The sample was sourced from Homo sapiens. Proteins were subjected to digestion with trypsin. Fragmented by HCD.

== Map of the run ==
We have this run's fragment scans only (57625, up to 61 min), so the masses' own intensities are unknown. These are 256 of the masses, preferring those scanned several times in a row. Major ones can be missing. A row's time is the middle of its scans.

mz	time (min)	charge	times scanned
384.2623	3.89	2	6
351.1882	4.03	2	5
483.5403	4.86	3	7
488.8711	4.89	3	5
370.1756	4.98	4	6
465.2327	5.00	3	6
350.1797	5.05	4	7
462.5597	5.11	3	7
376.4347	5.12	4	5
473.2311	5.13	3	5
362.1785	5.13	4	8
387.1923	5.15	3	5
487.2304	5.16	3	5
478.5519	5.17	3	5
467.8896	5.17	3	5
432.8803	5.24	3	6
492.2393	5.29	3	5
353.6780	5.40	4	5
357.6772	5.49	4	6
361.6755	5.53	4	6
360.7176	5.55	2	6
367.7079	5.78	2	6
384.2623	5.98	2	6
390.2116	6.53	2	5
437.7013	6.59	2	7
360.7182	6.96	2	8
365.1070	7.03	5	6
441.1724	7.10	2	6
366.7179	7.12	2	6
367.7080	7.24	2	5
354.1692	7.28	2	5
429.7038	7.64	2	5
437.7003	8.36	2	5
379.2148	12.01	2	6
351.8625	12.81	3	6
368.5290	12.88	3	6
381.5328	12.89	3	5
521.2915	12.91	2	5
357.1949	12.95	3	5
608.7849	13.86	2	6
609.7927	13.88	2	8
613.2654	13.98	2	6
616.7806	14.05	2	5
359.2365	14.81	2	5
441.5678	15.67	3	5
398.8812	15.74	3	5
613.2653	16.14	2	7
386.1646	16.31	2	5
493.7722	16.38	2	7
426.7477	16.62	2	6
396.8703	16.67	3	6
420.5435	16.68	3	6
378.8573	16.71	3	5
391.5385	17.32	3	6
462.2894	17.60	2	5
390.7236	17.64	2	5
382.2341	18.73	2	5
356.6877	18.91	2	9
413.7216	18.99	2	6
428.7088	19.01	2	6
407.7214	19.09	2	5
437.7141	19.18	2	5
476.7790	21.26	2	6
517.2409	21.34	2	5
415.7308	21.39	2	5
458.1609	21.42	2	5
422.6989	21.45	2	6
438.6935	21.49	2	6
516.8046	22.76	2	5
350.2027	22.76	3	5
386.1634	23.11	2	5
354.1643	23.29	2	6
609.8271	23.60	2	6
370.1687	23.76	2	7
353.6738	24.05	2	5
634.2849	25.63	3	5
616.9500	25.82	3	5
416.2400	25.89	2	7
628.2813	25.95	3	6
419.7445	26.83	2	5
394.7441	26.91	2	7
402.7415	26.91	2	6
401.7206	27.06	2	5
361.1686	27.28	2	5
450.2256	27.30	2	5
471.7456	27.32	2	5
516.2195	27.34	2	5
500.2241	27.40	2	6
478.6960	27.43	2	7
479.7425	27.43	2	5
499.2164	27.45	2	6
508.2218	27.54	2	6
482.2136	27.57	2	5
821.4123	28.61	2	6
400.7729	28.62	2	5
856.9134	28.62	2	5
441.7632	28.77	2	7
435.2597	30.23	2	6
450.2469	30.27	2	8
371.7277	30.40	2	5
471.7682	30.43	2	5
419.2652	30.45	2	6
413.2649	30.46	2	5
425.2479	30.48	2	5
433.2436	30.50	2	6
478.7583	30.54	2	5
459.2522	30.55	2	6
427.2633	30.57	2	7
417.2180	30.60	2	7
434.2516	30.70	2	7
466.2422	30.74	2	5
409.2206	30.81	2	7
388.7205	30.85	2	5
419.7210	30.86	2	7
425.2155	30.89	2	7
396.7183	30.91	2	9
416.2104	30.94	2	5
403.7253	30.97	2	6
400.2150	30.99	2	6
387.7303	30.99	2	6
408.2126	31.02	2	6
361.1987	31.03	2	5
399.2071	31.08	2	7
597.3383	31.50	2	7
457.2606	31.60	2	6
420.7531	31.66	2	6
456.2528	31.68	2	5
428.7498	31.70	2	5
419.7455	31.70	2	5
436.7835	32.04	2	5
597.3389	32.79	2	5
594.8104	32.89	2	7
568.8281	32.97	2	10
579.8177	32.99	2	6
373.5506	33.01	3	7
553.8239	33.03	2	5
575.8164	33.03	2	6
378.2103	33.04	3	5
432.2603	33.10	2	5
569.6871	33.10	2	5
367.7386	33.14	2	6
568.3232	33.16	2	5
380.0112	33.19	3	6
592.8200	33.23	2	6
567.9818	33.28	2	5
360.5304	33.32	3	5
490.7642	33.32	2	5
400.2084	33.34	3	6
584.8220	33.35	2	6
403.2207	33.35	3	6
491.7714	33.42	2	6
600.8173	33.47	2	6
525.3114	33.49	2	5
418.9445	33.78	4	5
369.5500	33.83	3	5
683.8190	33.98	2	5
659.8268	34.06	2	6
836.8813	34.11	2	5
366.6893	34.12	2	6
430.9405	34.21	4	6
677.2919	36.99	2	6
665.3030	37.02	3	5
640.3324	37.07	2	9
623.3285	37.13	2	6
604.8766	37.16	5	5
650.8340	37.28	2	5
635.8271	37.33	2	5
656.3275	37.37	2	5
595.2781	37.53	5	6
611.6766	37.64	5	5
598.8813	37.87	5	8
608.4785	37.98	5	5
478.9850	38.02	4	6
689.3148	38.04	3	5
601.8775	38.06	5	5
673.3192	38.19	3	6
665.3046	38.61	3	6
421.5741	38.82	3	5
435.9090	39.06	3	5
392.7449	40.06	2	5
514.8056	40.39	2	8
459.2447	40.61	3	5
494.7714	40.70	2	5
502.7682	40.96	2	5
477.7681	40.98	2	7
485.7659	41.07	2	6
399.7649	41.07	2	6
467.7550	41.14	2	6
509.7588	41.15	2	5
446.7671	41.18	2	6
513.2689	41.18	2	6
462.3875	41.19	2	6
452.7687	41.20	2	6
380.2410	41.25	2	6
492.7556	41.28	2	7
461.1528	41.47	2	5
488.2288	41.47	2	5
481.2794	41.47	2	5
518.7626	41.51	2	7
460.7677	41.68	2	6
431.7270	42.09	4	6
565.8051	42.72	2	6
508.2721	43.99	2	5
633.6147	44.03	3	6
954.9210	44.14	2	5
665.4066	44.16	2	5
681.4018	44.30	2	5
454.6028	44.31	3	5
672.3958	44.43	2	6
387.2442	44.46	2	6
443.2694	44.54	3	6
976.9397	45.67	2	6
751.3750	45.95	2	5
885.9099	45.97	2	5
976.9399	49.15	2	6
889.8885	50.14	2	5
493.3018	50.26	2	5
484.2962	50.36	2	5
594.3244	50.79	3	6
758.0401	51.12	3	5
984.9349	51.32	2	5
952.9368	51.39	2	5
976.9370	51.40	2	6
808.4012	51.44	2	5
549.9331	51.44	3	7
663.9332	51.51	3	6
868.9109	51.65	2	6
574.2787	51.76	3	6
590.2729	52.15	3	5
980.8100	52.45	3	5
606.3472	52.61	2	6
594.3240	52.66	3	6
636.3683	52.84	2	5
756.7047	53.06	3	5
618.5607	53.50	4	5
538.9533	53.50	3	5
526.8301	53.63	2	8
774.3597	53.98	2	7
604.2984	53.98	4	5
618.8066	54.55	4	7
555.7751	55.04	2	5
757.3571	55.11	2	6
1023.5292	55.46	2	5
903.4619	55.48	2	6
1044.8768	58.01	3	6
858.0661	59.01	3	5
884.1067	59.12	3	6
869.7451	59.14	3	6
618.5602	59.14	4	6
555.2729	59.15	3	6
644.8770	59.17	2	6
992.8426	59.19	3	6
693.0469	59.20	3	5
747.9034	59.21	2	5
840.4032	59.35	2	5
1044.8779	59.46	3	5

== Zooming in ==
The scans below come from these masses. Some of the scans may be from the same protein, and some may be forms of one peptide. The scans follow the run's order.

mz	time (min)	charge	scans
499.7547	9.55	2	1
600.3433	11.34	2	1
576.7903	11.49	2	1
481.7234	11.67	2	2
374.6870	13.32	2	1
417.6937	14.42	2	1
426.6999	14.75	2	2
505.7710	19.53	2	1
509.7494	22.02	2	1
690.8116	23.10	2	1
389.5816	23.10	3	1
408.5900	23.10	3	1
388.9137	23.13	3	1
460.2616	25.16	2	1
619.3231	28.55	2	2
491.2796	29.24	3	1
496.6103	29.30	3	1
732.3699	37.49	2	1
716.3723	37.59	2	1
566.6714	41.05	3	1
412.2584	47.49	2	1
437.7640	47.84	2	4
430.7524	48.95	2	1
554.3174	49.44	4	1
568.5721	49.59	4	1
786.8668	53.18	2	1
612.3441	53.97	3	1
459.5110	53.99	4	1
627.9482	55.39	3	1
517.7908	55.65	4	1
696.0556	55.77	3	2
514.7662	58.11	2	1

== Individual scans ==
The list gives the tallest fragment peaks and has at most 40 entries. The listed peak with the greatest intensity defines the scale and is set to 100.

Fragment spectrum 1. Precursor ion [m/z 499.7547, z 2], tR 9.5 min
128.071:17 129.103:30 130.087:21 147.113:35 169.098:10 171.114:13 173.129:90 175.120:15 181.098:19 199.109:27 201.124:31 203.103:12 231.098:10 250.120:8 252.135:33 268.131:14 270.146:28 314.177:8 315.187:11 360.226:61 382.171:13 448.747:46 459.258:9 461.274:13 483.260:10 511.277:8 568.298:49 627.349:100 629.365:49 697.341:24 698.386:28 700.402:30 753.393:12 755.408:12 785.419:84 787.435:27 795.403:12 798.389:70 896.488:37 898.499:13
Best hit: TVTEGGAAHR 0.99
From: Neurabin-2 (PPP1R9B, Q96SB3)
Fragment matches: 173.13 a2 | 798.39 y8 | 568.30 y6 | 201.12 b2 | 697.34 y7 | 175.12 y1 | 511.28 y5

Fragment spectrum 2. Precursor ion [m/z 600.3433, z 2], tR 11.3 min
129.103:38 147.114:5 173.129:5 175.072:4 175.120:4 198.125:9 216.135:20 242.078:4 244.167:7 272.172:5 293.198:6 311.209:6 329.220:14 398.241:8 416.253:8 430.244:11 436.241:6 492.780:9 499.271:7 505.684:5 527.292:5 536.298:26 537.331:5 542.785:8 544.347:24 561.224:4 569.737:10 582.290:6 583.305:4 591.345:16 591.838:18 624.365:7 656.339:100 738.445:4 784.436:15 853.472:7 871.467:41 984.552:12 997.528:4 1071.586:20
Best hit: KSISKPEGTPR 0.99
Fragment matches: 656.34 y6 | 871.47 y8 | 536.30 y10(2+) | 544.35 b5 | 1071.59 y10 | 216.14 b2 | 784.44 y7 | 329.22 b3 | 984.55 y9 | 430.24 y4 | 198.13 b2-18 | 492.78 y9(2+) | 416.25 b4 | 398.24 b4-18 | 436.24 y8(2+) | 311.21 b3-18 | 272.17 y2 | 527.29 y10-18(2+) | 175.12 y1

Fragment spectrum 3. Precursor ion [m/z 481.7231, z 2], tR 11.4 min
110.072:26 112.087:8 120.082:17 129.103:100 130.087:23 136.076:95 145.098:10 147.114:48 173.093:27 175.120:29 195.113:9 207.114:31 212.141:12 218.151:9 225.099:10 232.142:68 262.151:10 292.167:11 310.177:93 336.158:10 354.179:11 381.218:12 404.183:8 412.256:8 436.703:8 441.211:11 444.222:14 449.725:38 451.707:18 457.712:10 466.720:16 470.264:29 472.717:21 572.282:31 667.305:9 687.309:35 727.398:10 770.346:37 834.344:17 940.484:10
Best hit: KM[+15.9949]DGAPDGR 0.99
From: SWI/SNF-related matrix-associated actin-dependent regulator of chromatin subfamily A member 5 (SMARCA5, O60264)
Fragment matches: 232.14 y2 | 449.73 prec-64(2+) | 770.35 y8-64 | 687.31 y7 | 572.28 y6 | 175.12 y1 | 472.72 prec-18(2+) | 834.34 y8 | 444.22 y4 | 212.14 b2-64 | 667.31 b7-64 | 112.09 R-17 immonium

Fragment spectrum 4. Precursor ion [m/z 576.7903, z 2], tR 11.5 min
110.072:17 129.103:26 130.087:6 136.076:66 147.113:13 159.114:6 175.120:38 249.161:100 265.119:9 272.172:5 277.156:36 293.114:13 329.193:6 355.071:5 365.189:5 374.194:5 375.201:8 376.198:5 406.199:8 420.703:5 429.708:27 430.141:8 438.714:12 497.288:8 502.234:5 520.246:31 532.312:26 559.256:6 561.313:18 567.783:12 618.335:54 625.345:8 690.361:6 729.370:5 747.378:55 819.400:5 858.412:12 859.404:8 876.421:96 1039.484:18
Best hit: LYEEGSNK[+57.0215]R 0.70; or something unlisted 0.30
From: Proteasome subunit alpha type-3 (PSMA3, P25788), if the peptide is right
Fragment matches: 249.16 a2 | 876.42 y7 | 136.08 Y immonium | 747.38 y6 | 618.34 y5 | 175.12 y1 | 277.16 b2 | 520.25 y8(2+) | 429.71 y7-18(2+) | 561.31 y4 | 1039.48 y8 | 293.11 int(YE) | 567.78 prec-18(2+) | 438.71 y7(2+) | 858.41 y7-18 | 265.12 int(YE-28) | 406.20 b3 | 365.19 y6-18(2+) | 729.37 y6-18 | 374.19 y6(2+)

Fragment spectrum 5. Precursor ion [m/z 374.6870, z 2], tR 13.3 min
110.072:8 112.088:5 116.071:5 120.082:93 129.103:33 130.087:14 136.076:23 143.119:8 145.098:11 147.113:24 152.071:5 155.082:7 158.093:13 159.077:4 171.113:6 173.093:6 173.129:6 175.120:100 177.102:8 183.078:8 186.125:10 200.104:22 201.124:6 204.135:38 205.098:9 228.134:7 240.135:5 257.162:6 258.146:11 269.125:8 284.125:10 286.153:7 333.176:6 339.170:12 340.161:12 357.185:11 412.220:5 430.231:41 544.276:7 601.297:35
Best hit: FGNPGEK 0.99
From: Probable ATP-dependent RNA helicase DDX5 (DDX5, P17844)
Fragment matches: 120.08 F immonium | 430.23 y4 | 601.30 y6 | 129.10 y1-18 | 147.11 y1 | 130.09 y1-17 | 258.15 y2-18 | 284.13 int(PGE) | 205.10 b2 | 177.10 a2 | 269.13 int(GNP) | 544.28 y5 | 333.18 y3 | 412.22 y4-18

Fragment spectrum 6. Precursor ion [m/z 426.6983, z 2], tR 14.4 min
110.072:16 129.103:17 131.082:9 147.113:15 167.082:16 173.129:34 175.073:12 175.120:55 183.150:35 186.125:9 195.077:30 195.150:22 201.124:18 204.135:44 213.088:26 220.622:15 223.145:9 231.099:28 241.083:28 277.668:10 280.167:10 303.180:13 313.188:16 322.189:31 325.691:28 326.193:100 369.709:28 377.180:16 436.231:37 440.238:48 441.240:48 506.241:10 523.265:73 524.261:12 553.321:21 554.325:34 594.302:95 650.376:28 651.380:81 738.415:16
Best hit: EEASNFR 0.99
From: Proteasome subunit alpha type-3 (PSMA3, P25788)
Fragment matches: 594.30 y5 | 523.27 y4 | 175.12 y1 | 436.23 y3 | 322.19 y2 | 231.10 a2 | 241.08 b2-18 | 506.24 y4-17

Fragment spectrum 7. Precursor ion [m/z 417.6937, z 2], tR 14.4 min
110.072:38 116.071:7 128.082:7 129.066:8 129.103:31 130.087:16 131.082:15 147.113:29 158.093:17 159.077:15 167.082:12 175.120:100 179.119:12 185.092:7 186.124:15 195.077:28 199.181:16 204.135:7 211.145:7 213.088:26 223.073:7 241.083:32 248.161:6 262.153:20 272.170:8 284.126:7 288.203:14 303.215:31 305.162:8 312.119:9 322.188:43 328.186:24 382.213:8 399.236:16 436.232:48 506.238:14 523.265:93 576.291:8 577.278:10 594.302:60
Best hit: EE[-18.0106]ASNFR 0.45; or E[-18.0106]EASNFR 0.45
Same sequence; the site is what is uncertain.
From: Proteasome subunit alpha type-3 (PSMA3, P25788)
Fragment matches under the best match: 175.12 y1 | 523.27 y4 | 594.30 y5 | 436.23 y3 | 322.19 y2 | 241.08 b2 | 213.09 a2 | 158.09 y1-17 | 131.08 int(AS-28) | 159.08 int(AS) | 506.24 y4-17 | 577.28 y5-17 | 312.12 b3 | 576.29 y5-18 | 305.16 y2-17 | 284.13 a3 | 223.07 b2-18

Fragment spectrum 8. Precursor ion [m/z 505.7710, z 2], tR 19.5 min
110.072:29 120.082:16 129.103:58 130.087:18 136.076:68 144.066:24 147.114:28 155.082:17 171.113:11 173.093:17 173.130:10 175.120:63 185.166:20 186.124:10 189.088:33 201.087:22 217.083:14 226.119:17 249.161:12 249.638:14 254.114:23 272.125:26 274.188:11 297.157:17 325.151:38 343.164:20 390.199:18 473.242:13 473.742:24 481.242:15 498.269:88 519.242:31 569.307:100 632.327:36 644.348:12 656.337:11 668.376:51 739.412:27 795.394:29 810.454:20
Best hit: EAAAVAPPER 0.99
From: Neurabin-2 (PPP1R9B, Q96SB3)
Fragment matches: 569.31 y5 | 498.27 y4 | 175.12 y1 | 668.38 y6 | 325.15 b4-18 | 739.41 y7 | 272.13 b3 | 254.11 b3-18 | 201.09 b2 | 810.45 y8 | 343.16 b4 | 173.09 a2 | 481.24 y4-17 | 171.11 int(AV)

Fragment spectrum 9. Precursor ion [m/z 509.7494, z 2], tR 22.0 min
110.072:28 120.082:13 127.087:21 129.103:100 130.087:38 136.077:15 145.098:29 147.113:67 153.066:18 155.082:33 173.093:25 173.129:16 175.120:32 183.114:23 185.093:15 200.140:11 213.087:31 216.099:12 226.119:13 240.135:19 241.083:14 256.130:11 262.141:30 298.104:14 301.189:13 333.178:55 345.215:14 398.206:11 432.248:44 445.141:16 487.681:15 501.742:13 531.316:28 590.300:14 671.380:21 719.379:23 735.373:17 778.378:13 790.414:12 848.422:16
Best hit: ATE[-18.0106]GM[+15.9949]VVADK 0.80; or AT[-18.0106]EGM[+15.9949]VVADK 0.10
Same sequence; the site is what is uncertain.
From: Proteasome subunit beta type-7 (PSMB7, Q99436)
Fragment matches under the best match: 129.10 y1-18 | 147.11 y1 | 333.18 y3 | 432.25 y4 | 130.09 y1-17 | 155.08 b2-18 | 262.14 y2 | 145.10 a2 | 531.32 y5 | 173.09 b2 | 671.38 y7-64 | 735.37 y7 | 256.13 a3

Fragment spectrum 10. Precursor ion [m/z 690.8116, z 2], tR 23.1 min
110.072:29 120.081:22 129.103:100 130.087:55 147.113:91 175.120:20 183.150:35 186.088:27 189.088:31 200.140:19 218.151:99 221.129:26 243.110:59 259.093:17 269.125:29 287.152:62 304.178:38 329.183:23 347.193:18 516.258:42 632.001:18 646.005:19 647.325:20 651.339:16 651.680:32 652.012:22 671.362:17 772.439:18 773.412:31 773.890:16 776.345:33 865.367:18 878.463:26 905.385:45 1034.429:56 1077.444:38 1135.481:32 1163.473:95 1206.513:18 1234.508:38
Best hit: FRPDMEEEEAK 0.99
From: Proteasome subunit beta type-7 (PSMB7, Q99436)
Fragment matches: 129.10 y1-18 | 218.15 y2 | 1163.47 b9 | 147.11 y1 | 287.15 b2-17 | 1034.43 b8 | 130.09 y1-17 | 905.39 b7 | 516.26 b4 | 1077.44 y9 | 304.18 b2 | 1234.51 b10 | 776.35 b6 | 1135.48 a9 | 329.18 y3-18 | 120.08 F immonium | 200.14 y2-18 | 865.37 y7 | 347.19 y3 | 1206.51 a10 | 259.09 int(EE)

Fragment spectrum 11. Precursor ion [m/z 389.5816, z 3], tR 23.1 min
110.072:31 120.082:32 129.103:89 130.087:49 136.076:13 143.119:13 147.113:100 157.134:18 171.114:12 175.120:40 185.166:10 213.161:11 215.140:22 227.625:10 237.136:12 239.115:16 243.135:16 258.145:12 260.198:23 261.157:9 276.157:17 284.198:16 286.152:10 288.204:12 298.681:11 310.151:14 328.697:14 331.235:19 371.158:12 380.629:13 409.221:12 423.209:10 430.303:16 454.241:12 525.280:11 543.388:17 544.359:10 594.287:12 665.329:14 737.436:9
Best hit: SKTHAVLVALK 0.99
From: Proteasome subunit alpha type-1 (PSMA1, P25786)
Fragment matches: 147.11 y1 | 129.10 y1-18 | 130.09 y1-17 | 110.07 H immonium | 260.20 y2 | 331.24 y3 | 543.39 y5 | 430.30 y4 | 284.20 int(AVL) | 310.15 int(THA) | 409.22 int(THAV) | 454.24 b4 | 525.28 b5 | 227.63 b4(2+) | 737.44 b7

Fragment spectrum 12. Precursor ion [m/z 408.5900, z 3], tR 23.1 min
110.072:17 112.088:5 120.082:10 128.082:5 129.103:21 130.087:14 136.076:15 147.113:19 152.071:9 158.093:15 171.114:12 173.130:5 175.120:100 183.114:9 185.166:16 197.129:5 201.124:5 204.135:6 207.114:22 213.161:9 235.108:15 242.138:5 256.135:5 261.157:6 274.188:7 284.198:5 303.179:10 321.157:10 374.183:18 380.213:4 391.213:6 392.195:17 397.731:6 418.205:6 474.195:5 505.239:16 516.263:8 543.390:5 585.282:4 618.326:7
Best hit: SK[+57.0215]THAVLVALK 0.25; or SKTH[+57.0215]AVLVALK 0.10; or something unlisted 0.65
Same sequence; the site is what is uncertain.
From: Proteasome subunit alpha type-1 (PSMA1, P25786), if the peptide is right
Fragment matches under the best match: 129.10 y1-18 | 147.11 y1 | 110.07 H immonium | 130.09 y1-17 | 397.73 b7(2+) | 256.14 b4(2+) | 543.39 y5

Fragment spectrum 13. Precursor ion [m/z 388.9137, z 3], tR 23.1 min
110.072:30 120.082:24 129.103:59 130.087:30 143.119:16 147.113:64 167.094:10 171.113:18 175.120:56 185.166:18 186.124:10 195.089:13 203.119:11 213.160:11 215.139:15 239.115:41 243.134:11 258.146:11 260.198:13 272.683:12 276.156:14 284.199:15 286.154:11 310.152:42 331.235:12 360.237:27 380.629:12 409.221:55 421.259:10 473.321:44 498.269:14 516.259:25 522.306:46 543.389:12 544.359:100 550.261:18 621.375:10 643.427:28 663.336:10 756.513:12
Best hit: THAVLVALK[+57.0215]R 0.90
From: Proteasome subunit alpha type-1 (PSMA1, P25786)
Fragment matches: 544.36 y4 | 175.12 y1 | 409.22 b4 | 522.31 b5 | 473.32 y3 | 310.15 b3 | 239.12 b2 | 110.07 H immonium | 643.43 y5 | 360.24 y2 | 185.17 int(VL-28) | 171.11 int(AV) | 143.12 int(AV-28) | 284.20 int(AVL) | 756.51 y6 | 272.68 y4(2+) | 213.16 int(VL) | 621.38 b6 | 421.26 int(HAVL)

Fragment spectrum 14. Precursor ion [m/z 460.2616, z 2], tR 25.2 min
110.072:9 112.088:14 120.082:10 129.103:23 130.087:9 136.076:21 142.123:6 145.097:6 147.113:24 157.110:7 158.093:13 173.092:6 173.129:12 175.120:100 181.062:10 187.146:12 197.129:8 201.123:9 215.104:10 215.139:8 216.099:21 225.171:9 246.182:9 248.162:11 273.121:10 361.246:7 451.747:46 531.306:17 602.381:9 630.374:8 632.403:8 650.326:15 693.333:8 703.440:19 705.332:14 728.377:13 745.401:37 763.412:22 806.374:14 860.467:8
Best hit: RLFNVDR 0.99
From: Proteasome subunit alpha type-3 (PSMA3, P25788)
Fragment matches: 175.12 y1 | 451.75 prec-17(2+) | 745.40 b6 | 763.41 y6 | 531.31 b4 | 650.33 y5 | 112.09 R-17 immonium | 158.09 y1-17 | 728.38 b6-17 | 273.12 y2-17 | 215.10 int(VD) | 120.08 F immonium | 602.38 a5 | 630.37 b5 | 157.11 y1-18

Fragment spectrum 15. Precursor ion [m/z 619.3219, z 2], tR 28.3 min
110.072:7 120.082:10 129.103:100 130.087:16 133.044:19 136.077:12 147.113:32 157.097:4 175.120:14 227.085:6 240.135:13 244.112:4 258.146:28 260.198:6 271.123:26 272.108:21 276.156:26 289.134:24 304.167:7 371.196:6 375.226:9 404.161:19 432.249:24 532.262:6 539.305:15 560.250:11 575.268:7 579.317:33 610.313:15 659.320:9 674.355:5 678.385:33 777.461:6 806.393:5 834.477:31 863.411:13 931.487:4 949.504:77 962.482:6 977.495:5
Best hit: C[+57.0215]KDGVVFGVEK 0.99
From: Proteasome subunit alpha type-3 (PSMA3, P25788)
Fragment matches: 129.10 y1-18 | 949.50 y9 | 678.39 y6 | 579.32 y5 | 147.11 y1 | 834.48 y8 | 258.15 y2-18 | 276.16 y2 | 271.12 b2-18 | 289.13 b2 | 432.25 y4 | 272.11 b2-17 | 404.16 b3 | 133.04 a1 | 130.09 y1-17 | 610.31 prec-18(2+) | 539.31 y10(2+) | 863.41 b8 | 560.25 b5 | 120.08 F immonium | 659.32 b6 | 375.23 y3 | 304.17 int(VFG) | 371.20 int(DGVV) | 962.48 b9 | 777.46 y7 | 806.39 b7 | 157.10 int(GV) | 931.49 y9-18

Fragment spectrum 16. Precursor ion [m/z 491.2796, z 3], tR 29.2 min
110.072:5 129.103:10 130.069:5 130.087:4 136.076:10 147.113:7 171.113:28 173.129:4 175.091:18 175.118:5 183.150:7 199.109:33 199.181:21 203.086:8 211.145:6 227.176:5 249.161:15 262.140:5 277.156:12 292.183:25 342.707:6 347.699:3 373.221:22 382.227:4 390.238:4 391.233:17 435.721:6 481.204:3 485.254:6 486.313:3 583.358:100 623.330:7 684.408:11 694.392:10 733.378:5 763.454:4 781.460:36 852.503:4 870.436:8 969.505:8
Best hit: IIYIVHDEVKDK 0.99
From: Proteasome subunit alpha type-3 (PSMA3, P25788)
Fragment matches: 199.18 a2 | 129.10 y1-18 | 136.08 Y immonium | 870.44 y7 | 969.51 y8 | 147.11 y1 | 623.33 y10(2+) | 435.72 y7(2+) | 485.25 y8(2+) | 262.14 y2 | 733.38 y6 | 227.18 b2 | 110.07 H immonium | 130.09 y1-17 | 390.24 b3 | 481.20 int(VHDE)
Looks chimeric with: MAPTPIPTR [z=2] - 175.12 y1 | 203.09 b2 | 373.22 y3 | 583.36 y5 | 684.41 y6 | 781.46 y7 | 852.50 y8

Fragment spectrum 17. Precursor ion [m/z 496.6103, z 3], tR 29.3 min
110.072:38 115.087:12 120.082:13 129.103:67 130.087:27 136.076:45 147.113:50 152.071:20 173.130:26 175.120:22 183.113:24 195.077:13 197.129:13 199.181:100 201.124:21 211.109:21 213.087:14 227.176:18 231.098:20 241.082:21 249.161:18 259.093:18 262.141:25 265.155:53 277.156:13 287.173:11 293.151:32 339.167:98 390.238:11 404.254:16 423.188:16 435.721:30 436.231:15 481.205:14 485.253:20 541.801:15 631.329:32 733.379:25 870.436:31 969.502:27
Best hit: no peptide assigned

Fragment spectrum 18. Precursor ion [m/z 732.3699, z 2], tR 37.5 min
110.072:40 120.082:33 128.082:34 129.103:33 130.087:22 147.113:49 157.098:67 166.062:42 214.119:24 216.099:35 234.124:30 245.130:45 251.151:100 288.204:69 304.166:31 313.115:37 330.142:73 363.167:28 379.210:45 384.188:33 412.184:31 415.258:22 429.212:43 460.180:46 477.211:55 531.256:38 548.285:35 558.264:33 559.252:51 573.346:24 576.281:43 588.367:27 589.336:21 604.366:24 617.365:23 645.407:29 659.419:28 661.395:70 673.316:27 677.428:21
Best hit: IHQIEYAM[+31.9898]EAVK 0.25; or something unlisted 0.75
From: Proteasome subunit alpha type-1 (PSMA1, P25786), if the peptide is right
Fragment matches: 251.15 b2 | 147.11 y1 | 379.21 b3 | 110.07 H immonium | 129.10 y1-18 | 384.19 b6-17(2+) | 130.09 y1-17

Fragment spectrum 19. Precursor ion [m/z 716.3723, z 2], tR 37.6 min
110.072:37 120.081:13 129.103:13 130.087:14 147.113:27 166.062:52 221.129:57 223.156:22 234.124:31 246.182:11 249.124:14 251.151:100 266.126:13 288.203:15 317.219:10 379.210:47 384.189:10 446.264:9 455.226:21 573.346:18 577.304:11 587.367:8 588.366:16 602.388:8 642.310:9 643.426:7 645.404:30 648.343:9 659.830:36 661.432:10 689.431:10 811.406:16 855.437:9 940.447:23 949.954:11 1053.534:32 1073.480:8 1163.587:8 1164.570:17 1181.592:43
Best hit: IHQIEYAMEAVK 0.99
From: Proteasome subunit alpha type-1 (PSMA1, P25786)
Fragment matches: 251.15 b2 | 379.21 b3 | 1181.59 y10 | 110.07 H immonium | 659.83 y11(2+) | 1053.53 y9 | 147.11 y1 | 940.45 y8 | 223.16 a2 | 1164.57 y10-17 | 811.41 y7 | 130.09 y1-17 | 129.10 y1-18 | 266.13 int(HQ) | 246.18 y2 | 577.30 y5 | 384.19 b6-17(2+) | 317.22 y3 | 855.44 b7 | 446.26 y4 | 648.34 y6 | 1163.59 y10-18

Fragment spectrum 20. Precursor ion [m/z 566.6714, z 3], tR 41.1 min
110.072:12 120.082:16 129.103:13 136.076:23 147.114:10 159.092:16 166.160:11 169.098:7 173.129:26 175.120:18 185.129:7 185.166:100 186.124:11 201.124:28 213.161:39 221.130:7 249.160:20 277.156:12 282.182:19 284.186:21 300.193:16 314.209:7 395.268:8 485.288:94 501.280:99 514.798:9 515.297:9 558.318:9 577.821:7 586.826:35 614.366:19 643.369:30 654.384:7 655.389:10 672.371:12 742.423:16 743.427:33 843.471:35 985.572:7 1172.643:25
Best hit: LVSLIGSK[+57.0215]TQIPTQR 0.90
From: Proteasome subunit alpha type-1 (PSMA1, P25786)
Fragment matches: 185.17 a2 | 501.28 y4 | 213.16 b2 | 586.83 y10(2+) | 843.47 y7 | 743.43 y13(2+) | 643.37 y11(2+) | 201.12 int(SL) | 173.13 int(SL-28) | 1172.64 y10 | 282.18 b3-18 | 614.37 y5 | 175.12 y1 | 300.19 b3 | 742.42 y6 | 558.32 y9(2+) | 515.30 y8(2+) iso1 | 514.80 y8(2+) | 395.27 b4-18 | 577.82 y10-18(2+) | 314.21 int(SLI)

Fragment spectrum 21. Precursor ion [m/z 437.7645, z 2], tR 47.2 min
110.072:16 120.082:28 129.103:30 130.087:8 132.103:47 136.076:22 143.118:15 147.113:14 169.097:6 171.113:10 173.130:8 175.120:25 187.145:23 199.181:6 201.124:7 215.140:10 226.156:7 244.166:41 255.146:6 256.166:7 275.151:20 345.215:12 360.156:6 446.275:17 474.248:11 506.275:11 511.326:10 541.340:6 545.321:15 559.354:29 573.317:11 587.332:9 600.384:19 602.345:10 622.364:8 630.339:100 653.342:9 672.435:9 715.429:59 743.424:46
Best hit: RPYGVGLL 0.95
From: Proteasome subunit alpha type-1 (PSMA1, P25786)
Fragment matches: 630.34 b6 | 715.43 a7 | 132.10 y1 | 743.42 b7 | 136.08 Y immonium | 545.32 a5 | 474.25 b4 | 573.32 b5 | 602.35 a6

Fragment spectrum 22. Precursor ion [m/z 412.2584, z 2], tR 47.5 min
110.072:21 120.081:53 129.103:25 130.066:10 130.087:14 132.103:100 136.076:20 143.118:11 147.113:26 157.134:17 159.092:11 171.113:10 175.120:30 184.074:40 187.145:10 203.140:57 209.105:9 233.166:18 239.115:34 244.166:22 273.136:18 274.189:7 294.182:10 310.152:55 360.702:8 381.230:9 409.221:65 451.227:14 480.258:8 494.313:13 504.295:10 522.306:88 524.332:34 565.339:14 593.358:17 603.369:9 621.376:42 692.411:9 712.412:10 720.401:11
Relative to scan 13, this peptide measures about 341.22 Da lighter. The peaks in common include that scan's b2, b3, b4, b5 and b6. Moved by the same mass: scan 13's y3 to 132.10 (y1 here), y4 to 203.14 (y2 here).
Best hit: THAVLVAL 0.99
From: Proteasome subunit alpha type-1 (PSMA1, P25786)
Fragment matches: 132.10 y1 | 522.31 b5 | 409.22 b4 | 203.14 y2 | 310.15 b3 | 621.38 b6 | 239.12 b2 | 110.07 H immonium | 494.31 a5 | 143.12 int(AV-28) | 504.30 b5-18 | 171.11 int(AV) | 209.11 int(HA) | 692.41 b7 | 603.37 b6-18

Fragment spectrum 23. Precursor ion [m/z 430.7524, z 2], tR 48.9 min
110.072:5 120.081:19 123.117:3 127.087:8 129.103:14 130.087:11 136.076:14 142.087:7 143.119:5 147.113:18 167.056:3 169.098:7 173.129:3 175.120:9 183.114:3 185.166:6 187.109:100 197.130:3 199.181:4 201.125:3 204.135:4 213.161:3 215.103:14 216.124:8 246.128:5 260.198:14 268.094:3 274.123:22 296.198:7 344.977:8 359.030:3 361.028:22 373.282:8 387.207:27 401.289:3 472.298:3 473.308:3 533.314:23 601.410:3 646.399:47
Best hit: DVIC[+57.0215]LIK 0.99
From: Nuclear pore complex protein Nup160 (NUP160, Q12769)
Fragment matches: 187.11 a2 | 646.40 y5 | 387.21 int(IC[+57.0215]L) | 533.31 y4 | 274.12 int(IC[+57.0215]) | 147.11 y1 | 215.10 b2 | 260.20 y2 | 129.10 y1-18 | 130.09 y1-17 | 373.28 y3 | 185.17 int(VI-28) | 246.13 int(IC[+57.0215]-28) | 213.16 int(VI)

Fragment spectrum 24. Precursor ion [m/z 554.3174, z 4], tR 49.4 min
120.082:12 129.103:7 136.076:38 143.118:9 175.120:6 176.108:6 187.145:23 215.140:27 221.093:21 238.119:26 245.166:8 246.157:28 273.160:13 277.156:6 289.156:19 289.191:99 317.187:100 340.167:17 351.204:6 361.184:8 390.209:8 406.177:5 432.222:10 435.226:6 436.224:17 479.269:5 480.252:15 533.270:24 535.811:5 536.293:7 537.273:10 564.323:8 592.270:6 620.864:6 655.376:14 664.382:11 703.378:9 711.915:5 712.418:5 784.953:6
Best hit: KILHVDNHIGISIAGLTADAR 0.99
From: Proteasome subunit alpha type-1 (PSMA1, P25786)
Fragment matches: 246.16 y2 | 533.27 y5 | 655.38 b12-18(2+) | 664.38 b12(2+) | 432.22 y4 | 703.38 y7 | 564.32 b10(2+) | 361.18 y3 | 784.95 b15(2+) | 620.86 b11(2+) | 175.12 y1 | 712.42 b13-18(2+) iso1 | 711.92 b13-18(2+) | 479.27 b8(2+) | 535.81 b9(2+)

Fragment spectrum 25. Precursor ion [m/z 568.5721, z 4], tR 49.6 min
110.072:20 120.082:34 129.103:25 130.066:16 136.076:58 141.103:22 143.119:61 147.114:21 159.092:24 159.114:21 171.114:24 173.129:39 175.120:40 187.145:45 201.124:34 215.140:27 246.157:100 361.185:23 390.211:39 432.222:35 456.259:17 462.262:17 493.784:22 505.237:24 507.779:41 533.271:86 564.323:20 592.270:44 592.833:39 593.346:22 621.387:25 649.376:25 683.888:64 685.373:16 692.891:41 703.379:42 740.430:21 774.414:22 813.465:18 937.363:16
Best hit: KILHVDNH[+57.0215]IGISIAGLTADAR 0.25; or KILH[+57.0215]VDNHIGISIAGLTADAR 0.25; or K[+57.0215]ILHVDNHIGISIAGLTADAR 0.10; or [+57.0215]-KILHVDNHIGISIAGLTADAR 0.05; or something unlisted 0.35
Same sequence; the site is what is uncertain.
From: Proteasome subunit alpha type-1 (PSMA1, P25786), if the peptide is right
Fragment matches under the best match: 246.16 y2 | 533.27 y5 | 683.89 b12-18(2+) | 143.12 int(IG-28) | 187.15 int(LT-28) | 703.38 y7 | 692.89 b12(2+) | 507.78 b8(2+) | 175.12 y1 | 173.13 int(IS-28) | 592.83 b10(2+) | 432.22 y4 | 201.12 int(IS) | 215.14 int(LT) | 649.38 b11(2+) | 171.11 int(IG) | 361.19 y3 | 774.41 y8 | 740.43 b13-18(2+) | 110.07 H immonium | 564.32 b9(2+) | 813.47 b15(2+) | 462.26 b12(3+)

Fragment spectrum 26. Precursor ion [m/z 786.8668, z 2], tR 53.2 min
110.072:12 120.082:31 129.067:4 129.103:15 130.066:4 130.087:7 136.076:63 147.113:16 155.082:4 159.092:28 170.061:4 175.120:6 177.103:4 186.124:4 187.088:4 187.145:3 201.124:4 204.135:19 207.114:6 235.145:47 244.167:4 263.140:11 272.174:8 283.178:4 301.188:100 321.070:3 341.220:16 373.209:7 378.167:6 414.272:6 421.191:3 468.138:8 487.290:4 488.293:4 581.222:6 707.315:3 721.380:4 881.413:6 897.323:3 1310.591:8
Best hit: YVDSNLC[+57.0215]C[+57.0215]FIPGK 0.99
From: F-box only protein 28 (FBXO28, Q9NVF7)
Fragment matches: 301.19 y3 | 136.08 Y immonium | 235.15 a2 | 120.08 F immonium | 204.14 y2 | 147.11 y1 | 129.10 y1-18 | 263.14 b2 | 1310.59 y11 | 468.14 int(C[+57.0215]C[+57.0215]F) | 130.09 y1-17 | 378.17 b3 | 581.22 int(LC[+57.0215]C[+57.0215]F) | 414.27 y4 | 283.18 y3-18 | 186.12 y2-18 | 155.08 int(PG) | 721.38 y6 | 321.07 int(C[+57.0215]C[+57.0215]) | 421.19 int(C[+57.0215]FI)

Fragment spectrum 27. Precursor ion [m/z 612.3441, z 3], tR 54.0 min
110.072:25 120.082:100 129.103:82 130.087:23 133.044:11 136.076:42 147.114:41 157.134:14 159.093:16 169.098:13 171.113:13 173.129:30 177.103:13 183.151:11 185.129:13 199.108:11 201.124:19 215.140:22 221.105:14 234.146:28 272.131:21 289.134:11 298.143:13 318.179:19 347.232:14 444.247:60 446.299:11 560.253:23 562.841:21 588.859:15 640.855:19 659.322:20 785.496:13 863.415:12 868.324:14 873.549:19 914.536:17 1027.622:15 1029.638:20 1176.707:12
Compared with scan 15, the neutral mass is about 597.38 Da heavier. Recurring here: scan 15's b2, b5, b6, b8 and y1. Shifted by that mass: that scan's y2 to 873.55 (y7 here), y4 to 1029.64 (y9 here), y5 to 1176.71 (y10 here).
Best hit: C[+57.0215]KDGVVFGVEK[+57.0215]LVLSK 0.60; or C[+57.0215]KDGVVFGVE[+57.0215]KLVLSK 0.10; or something unlisted 0.30
Same sequence; the site is what is uncertain.
From: Proteasome subunit alpha type-3 (PSMA3, P25788), if the peptide is right
Fragment matches under the best match: 120.08 F immonium | 129.10 y1-18 | 147.11 y1 | 173.13 int(LS-28) | 234.15 y2 | 130.09 y1-17 | 560.25 b5 | 215.14 y4-17(2+) | 659.32 b6 | 1029.64 y9 | 873.55 y7 | 201.12 int(LS) | 588.86 y10(2+) | 347.23 y3 | 863.42 b8 | 1176.71 y10 | 289.13 b2 | 446.30 y4 | 133.04 a1

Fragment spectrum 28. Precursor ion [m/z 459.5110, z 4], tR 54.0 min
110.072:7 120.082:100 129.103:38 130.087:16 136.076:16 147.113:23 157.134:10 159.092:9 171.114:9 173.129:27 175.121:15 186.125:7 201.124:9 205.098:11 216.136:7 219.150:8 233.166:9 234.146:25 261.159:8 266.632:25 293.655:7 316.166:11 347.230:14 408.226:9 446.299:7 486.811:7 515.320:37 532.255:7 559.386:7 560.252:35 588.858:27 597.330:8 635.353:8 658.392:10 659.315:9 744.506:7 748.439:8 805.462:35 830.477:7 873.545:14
Compared with scan 15, this peptide measures about 597.39 Da heavier. The peaks in common include that scan's b5, b6 and y1. Shifted by that mass: scan 15's y2 to 873.55 (y7 here).
Best hit: C[+57.0215]KDGVVFGVEK[+57.0215]LVLSK 0.85; or something unlisted 0.15
From: Proteasome subunit alpha type-3 (PSMA3, P25788)
Fragment matches: 120.08 F immonium | 129.10 y1-18 | 515.32 y9(2+) | 560.25 b5 | 173.13 int(LS-28) | 588.86 y10(2+) | 234.15 y2 | 147.11 y1 | 130.09 y1-17 | 873.55 y7 | 347.23 y3 | 205.10 int(FG) | 659.32 b6 | 201.12 int(LS) | 216.14 y2-18 | 486.81 y8(2+) | 559.39 y5 | 446.30 y4 | 532.26 a5 | 744.51 y6

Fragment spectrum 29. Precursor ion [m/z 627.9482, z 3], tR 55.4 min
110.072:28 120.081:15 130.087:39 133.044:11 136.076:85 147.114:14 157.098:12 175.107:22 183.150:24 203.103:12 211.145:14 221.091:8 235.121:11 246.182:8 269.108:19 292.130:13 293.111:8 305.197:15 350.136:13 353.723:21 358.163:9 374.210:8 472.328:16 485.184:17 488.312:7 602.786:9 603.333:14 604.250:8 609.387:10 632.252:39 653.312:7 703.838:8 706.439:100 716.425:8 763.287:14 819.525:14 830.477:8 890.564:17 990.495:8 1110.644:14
Best hit: HMSEFMEC[+57.0215]NLN[+0.9840]ELVK 0.99
From: Proteasome subunit alpha type-1 (PSMA1, P25786)
Fragment matches: 632.25 b5 | 130.09 y1-17 | 110.07 H immonium | 269.11 b2 | 485.18 b4 | 120.08 F immonium | 763.29 b6 | 603.33 y5 | 147.11 y1 | 133.04 C(cam) immonium | 358.16 int(LN[+0.9840]E) | 716.43 y6 | 246.18 y2 | 990.50 y8 | 488.31 y4

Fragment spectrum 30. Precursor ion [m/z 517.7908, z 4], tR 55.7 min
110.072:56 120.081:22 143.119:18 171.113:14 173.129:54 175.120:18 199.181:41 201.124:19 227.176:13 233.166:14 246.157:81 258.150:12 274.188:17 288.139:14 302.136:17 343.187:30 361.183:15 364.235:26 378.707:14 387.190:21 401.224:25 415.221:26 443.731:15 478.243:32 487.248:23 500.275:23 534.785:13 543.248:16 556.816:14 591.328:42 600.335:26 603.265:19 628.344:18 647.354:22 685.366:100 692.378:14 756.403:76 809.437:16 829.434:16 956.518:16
Compared with scan 24, this peptide measures about 146.11 Da lighter. Shared peaks include scan 24's y1, y2 and y3.
Best hit: ILHVDNHIGISIAGLT[-18.0106]ADAR 0.75; or ILHVDNHIGISIAGLTAD[-18.0106]AR 0.10; or something unlisted 0.15
Same sequence; the site is what is uncertain.
From: Proteasome subunit alpha type-1 (PSMA1, P25786)
Fragment matches under the best match: 685.37 y7 | 246.16 y2 | 756.40 y8 | 110.07 H immonium | 173.13 int(IS-28) | 591.33 b11-18(2+) | 199.18 a2 | 343.19 y7(2+) | 600.34 b11(2+) | 364.24 b3 | 415.22 b7(2+) | 500.28 b9(2+) | 201.12 int(IS) | 628.34 y6 | 143.12 int(IG-28) | 175.12 y1 | 956.52 y10 | 829.43 b7 | 361.18 y3 | 692.38 b6 | 378.71 y8(2+) | 171.11 int(IG) | 556.82 b10(2+) | 227.18 b2

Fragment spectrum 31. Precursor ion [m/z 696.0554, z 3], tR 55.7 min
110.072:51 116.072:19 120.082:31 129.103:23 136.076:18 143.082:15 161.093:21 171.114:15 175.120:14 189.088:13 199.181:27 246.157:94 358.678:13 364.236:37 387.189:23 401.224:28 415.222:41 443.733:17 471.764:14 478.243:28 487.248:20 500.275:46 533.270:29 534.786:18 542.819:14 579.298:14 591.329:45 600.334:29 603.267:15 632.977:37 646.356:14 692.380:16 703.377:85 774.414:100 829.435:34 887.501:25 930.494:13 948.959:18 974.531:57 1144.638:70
Against scan 24, this peptide measures about 128.10 Da lighter. Recurring here: scan 24's y1, y2, y5 and y7. Shifted by that mass, divided by the ion's charge: scan 24's b8(2+) to 415.22 (b7(2+) here), b9(2+) to 471.76 (b8(2+) here), b10(2+) to 500.28 (b9(2+) here), b12(2+) to 600.33 (b11(2+) here).
Best hit: ILHVDNHIGISIAGLTADAR 0.99
From: Proteasome subunit alpha type-1 (PSMA1, P25786)
Fragment matches: 774.41 y8 | 246.16 y2 | 703.38 y7 | 1144.64 y12 | 974.53 y10 | 110.07 H immonium | 500.28 b9(2+) | 591.33 b11-18(2+) | 415.22 b7(2+) | 364.24 b3 | 829.44 b7 | 600.33 b11(2+) | 533.27 y5 | 199.18 a2 | 887.50 y9 | 692.38 b6 | 171.11 int(IG) | 175.12 y1 | 646.36 y6 | 471.76 b8(2+) | 930.49 y18(2+)

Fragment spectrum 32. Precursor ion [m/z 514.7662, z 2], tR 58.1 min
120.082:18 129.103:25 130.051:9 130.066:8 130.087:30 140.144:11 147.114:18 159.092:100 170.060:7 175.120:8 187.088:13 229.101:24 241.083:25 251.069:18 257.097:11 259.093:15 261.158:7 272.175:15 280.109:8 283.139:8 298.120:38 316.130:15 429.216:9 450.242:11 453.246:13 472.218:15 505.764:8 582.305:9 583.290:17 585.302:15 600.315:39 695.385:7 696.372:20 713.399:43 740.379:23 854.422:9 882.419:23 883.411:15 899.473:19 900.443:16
Best hit: EWIHSQTK 0.95
From: Chromodomain-helicase-DNA-binding protein 2 (CHD2, O14647)
Fragment matches: 159.09 W immonium | 713.40 y6 | 600.32 y5 | 298.12 b2-18 | 130.09 y1-17 | 129.10 y1-18 | 882.42 b7 | 696.37 y6-17 | 899.47 y7 | 147.11 y1 | 583.29 y5-17 | 316.13 b2 | 450.24 y7(2+) | 429.22 b3 | 854.42 a7 | 582.31 y5-18 | 505.76 prec-18(2+) | 695.39 y6-18

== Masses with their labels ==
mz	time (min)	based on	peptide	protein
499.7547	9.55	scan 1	TVTEGGAAHR	PPP1R9B
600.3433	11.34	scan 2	KSISKPEGTPR	-
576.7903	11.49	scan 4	LYEEGSNK[+57.0215]R (uncertain)	PSMA3, if the peptide is right
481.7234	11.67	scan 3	KM[+15.9949]DGAPDGR	SMARCA5
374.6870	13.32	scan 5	FGNPGEK	DDX5
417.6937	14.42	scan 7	EE[-18.0106]ASNFR (site uncertain)	PSMA3
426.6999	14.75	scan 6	EEASNFR	PSMA3
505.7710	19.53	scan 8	EAAAVAPPER	PPP1R9B
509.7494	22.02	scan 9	ATE[-18.0106]GM[+15.9949]VVADK (site uncertain)	PSMB7
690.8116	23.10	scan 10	FRPDMEEEEAK	PSMB7
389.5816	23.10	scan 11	SKTHAVLVALK	PSMA1
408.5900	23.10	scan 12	SK[+57.0215]THAVLVALK (only a guess)	PSMA1, if the peptide is right
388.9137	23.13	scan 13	THAVLVALK[+57.0215]R	PSMA1
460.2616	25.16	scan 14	RLFNVDR	PSMA3
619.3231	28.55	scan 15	C[+57.0215]KDGVVFGVEK	PSMA3
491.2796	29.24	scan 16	IIYIVHDEVKDK	PSMA3
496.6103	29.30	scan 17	unlabelled	-
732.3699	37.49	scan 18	IHQIEYAM[+31.9898]EAVK (only a guess)	PSMA1, if the peptide is right
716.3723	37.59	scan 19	IHQIEYAMEAVK	PSMA1
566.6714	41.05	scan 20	LVSLIGSK[+57.0215]TQIPTQR	PSMA1
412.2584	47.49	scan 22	THAVLVAL	PSMA1
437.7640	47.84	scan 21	RPYGVGLL	PSMA1
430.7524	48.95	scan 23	DVIC[+57.0215]LIK	NUP160
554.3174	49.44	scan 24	KILHVDNHIGISIAGLTADAR	PSMA1
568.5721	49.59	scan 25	KILHVDNH[+57.0215]IGISIAGLTADAR (only a guess)	PSMA1, if the peptide is right
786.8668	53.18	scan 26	YVDSNLC[+57.0215]C[+57.0215]FIPGK	FBXO28
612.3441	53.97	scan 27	C[+57.0215]KDGVVFGVEK[+57.0215]LVLSK (uncertain)	PSMA3, if the peptide is right
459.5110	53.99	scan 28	C[+57.0215]KDGVVFGVEK[+57.0215]LVLSK	PSMA3
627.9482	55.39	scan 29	HMSEFMEC[+57.0215]NLN[+0.9840]ELVK	PSMA1
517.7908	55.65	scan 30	ILHVDNHIGISIAGLT[-18.0106]ADAR (site uncertain)	PSMA1
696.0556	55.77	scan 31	ILHVDNHIGISIAGLTADAR	PSMA1
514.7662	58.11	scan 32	EWIHSQTK	CHD2

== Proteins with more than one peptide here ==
- Scans 1 and 8: 2 peptides of Neurabin-2 (PPP1R9B, Q96SB3). These scans cover residues 355-364 and 530-539 of its 817 residues.
- Scans 6, 7, 14, 15, 16 and 28: 5 peptides of Proteasome subunit alpha type-3 (PSMA3, P25788). These scans cover residues 42-57, 66-72, 94-100 and 197-208 of its 255 residues. Scans 4 and 27 may belong here too.
- Scans 9 and 10: 2 peptides of Proteasome subunit beta type-7 (PSMB7, Q99436). These scans cover residues 63-72 and 185-195 of its 277 residues.
- Scans 11, 13, 19, 20, 21, 22, 24, 29, 30 and 31: 9 peptides of Proteasome subunit alpha type-1 (PSMA1, P25786). These scans cover residues 19-30, 40-51, 62-82, 108-122, 126-133 and 175-189 of its 263 residues. Scans 12, 18 and 25 may belong here too.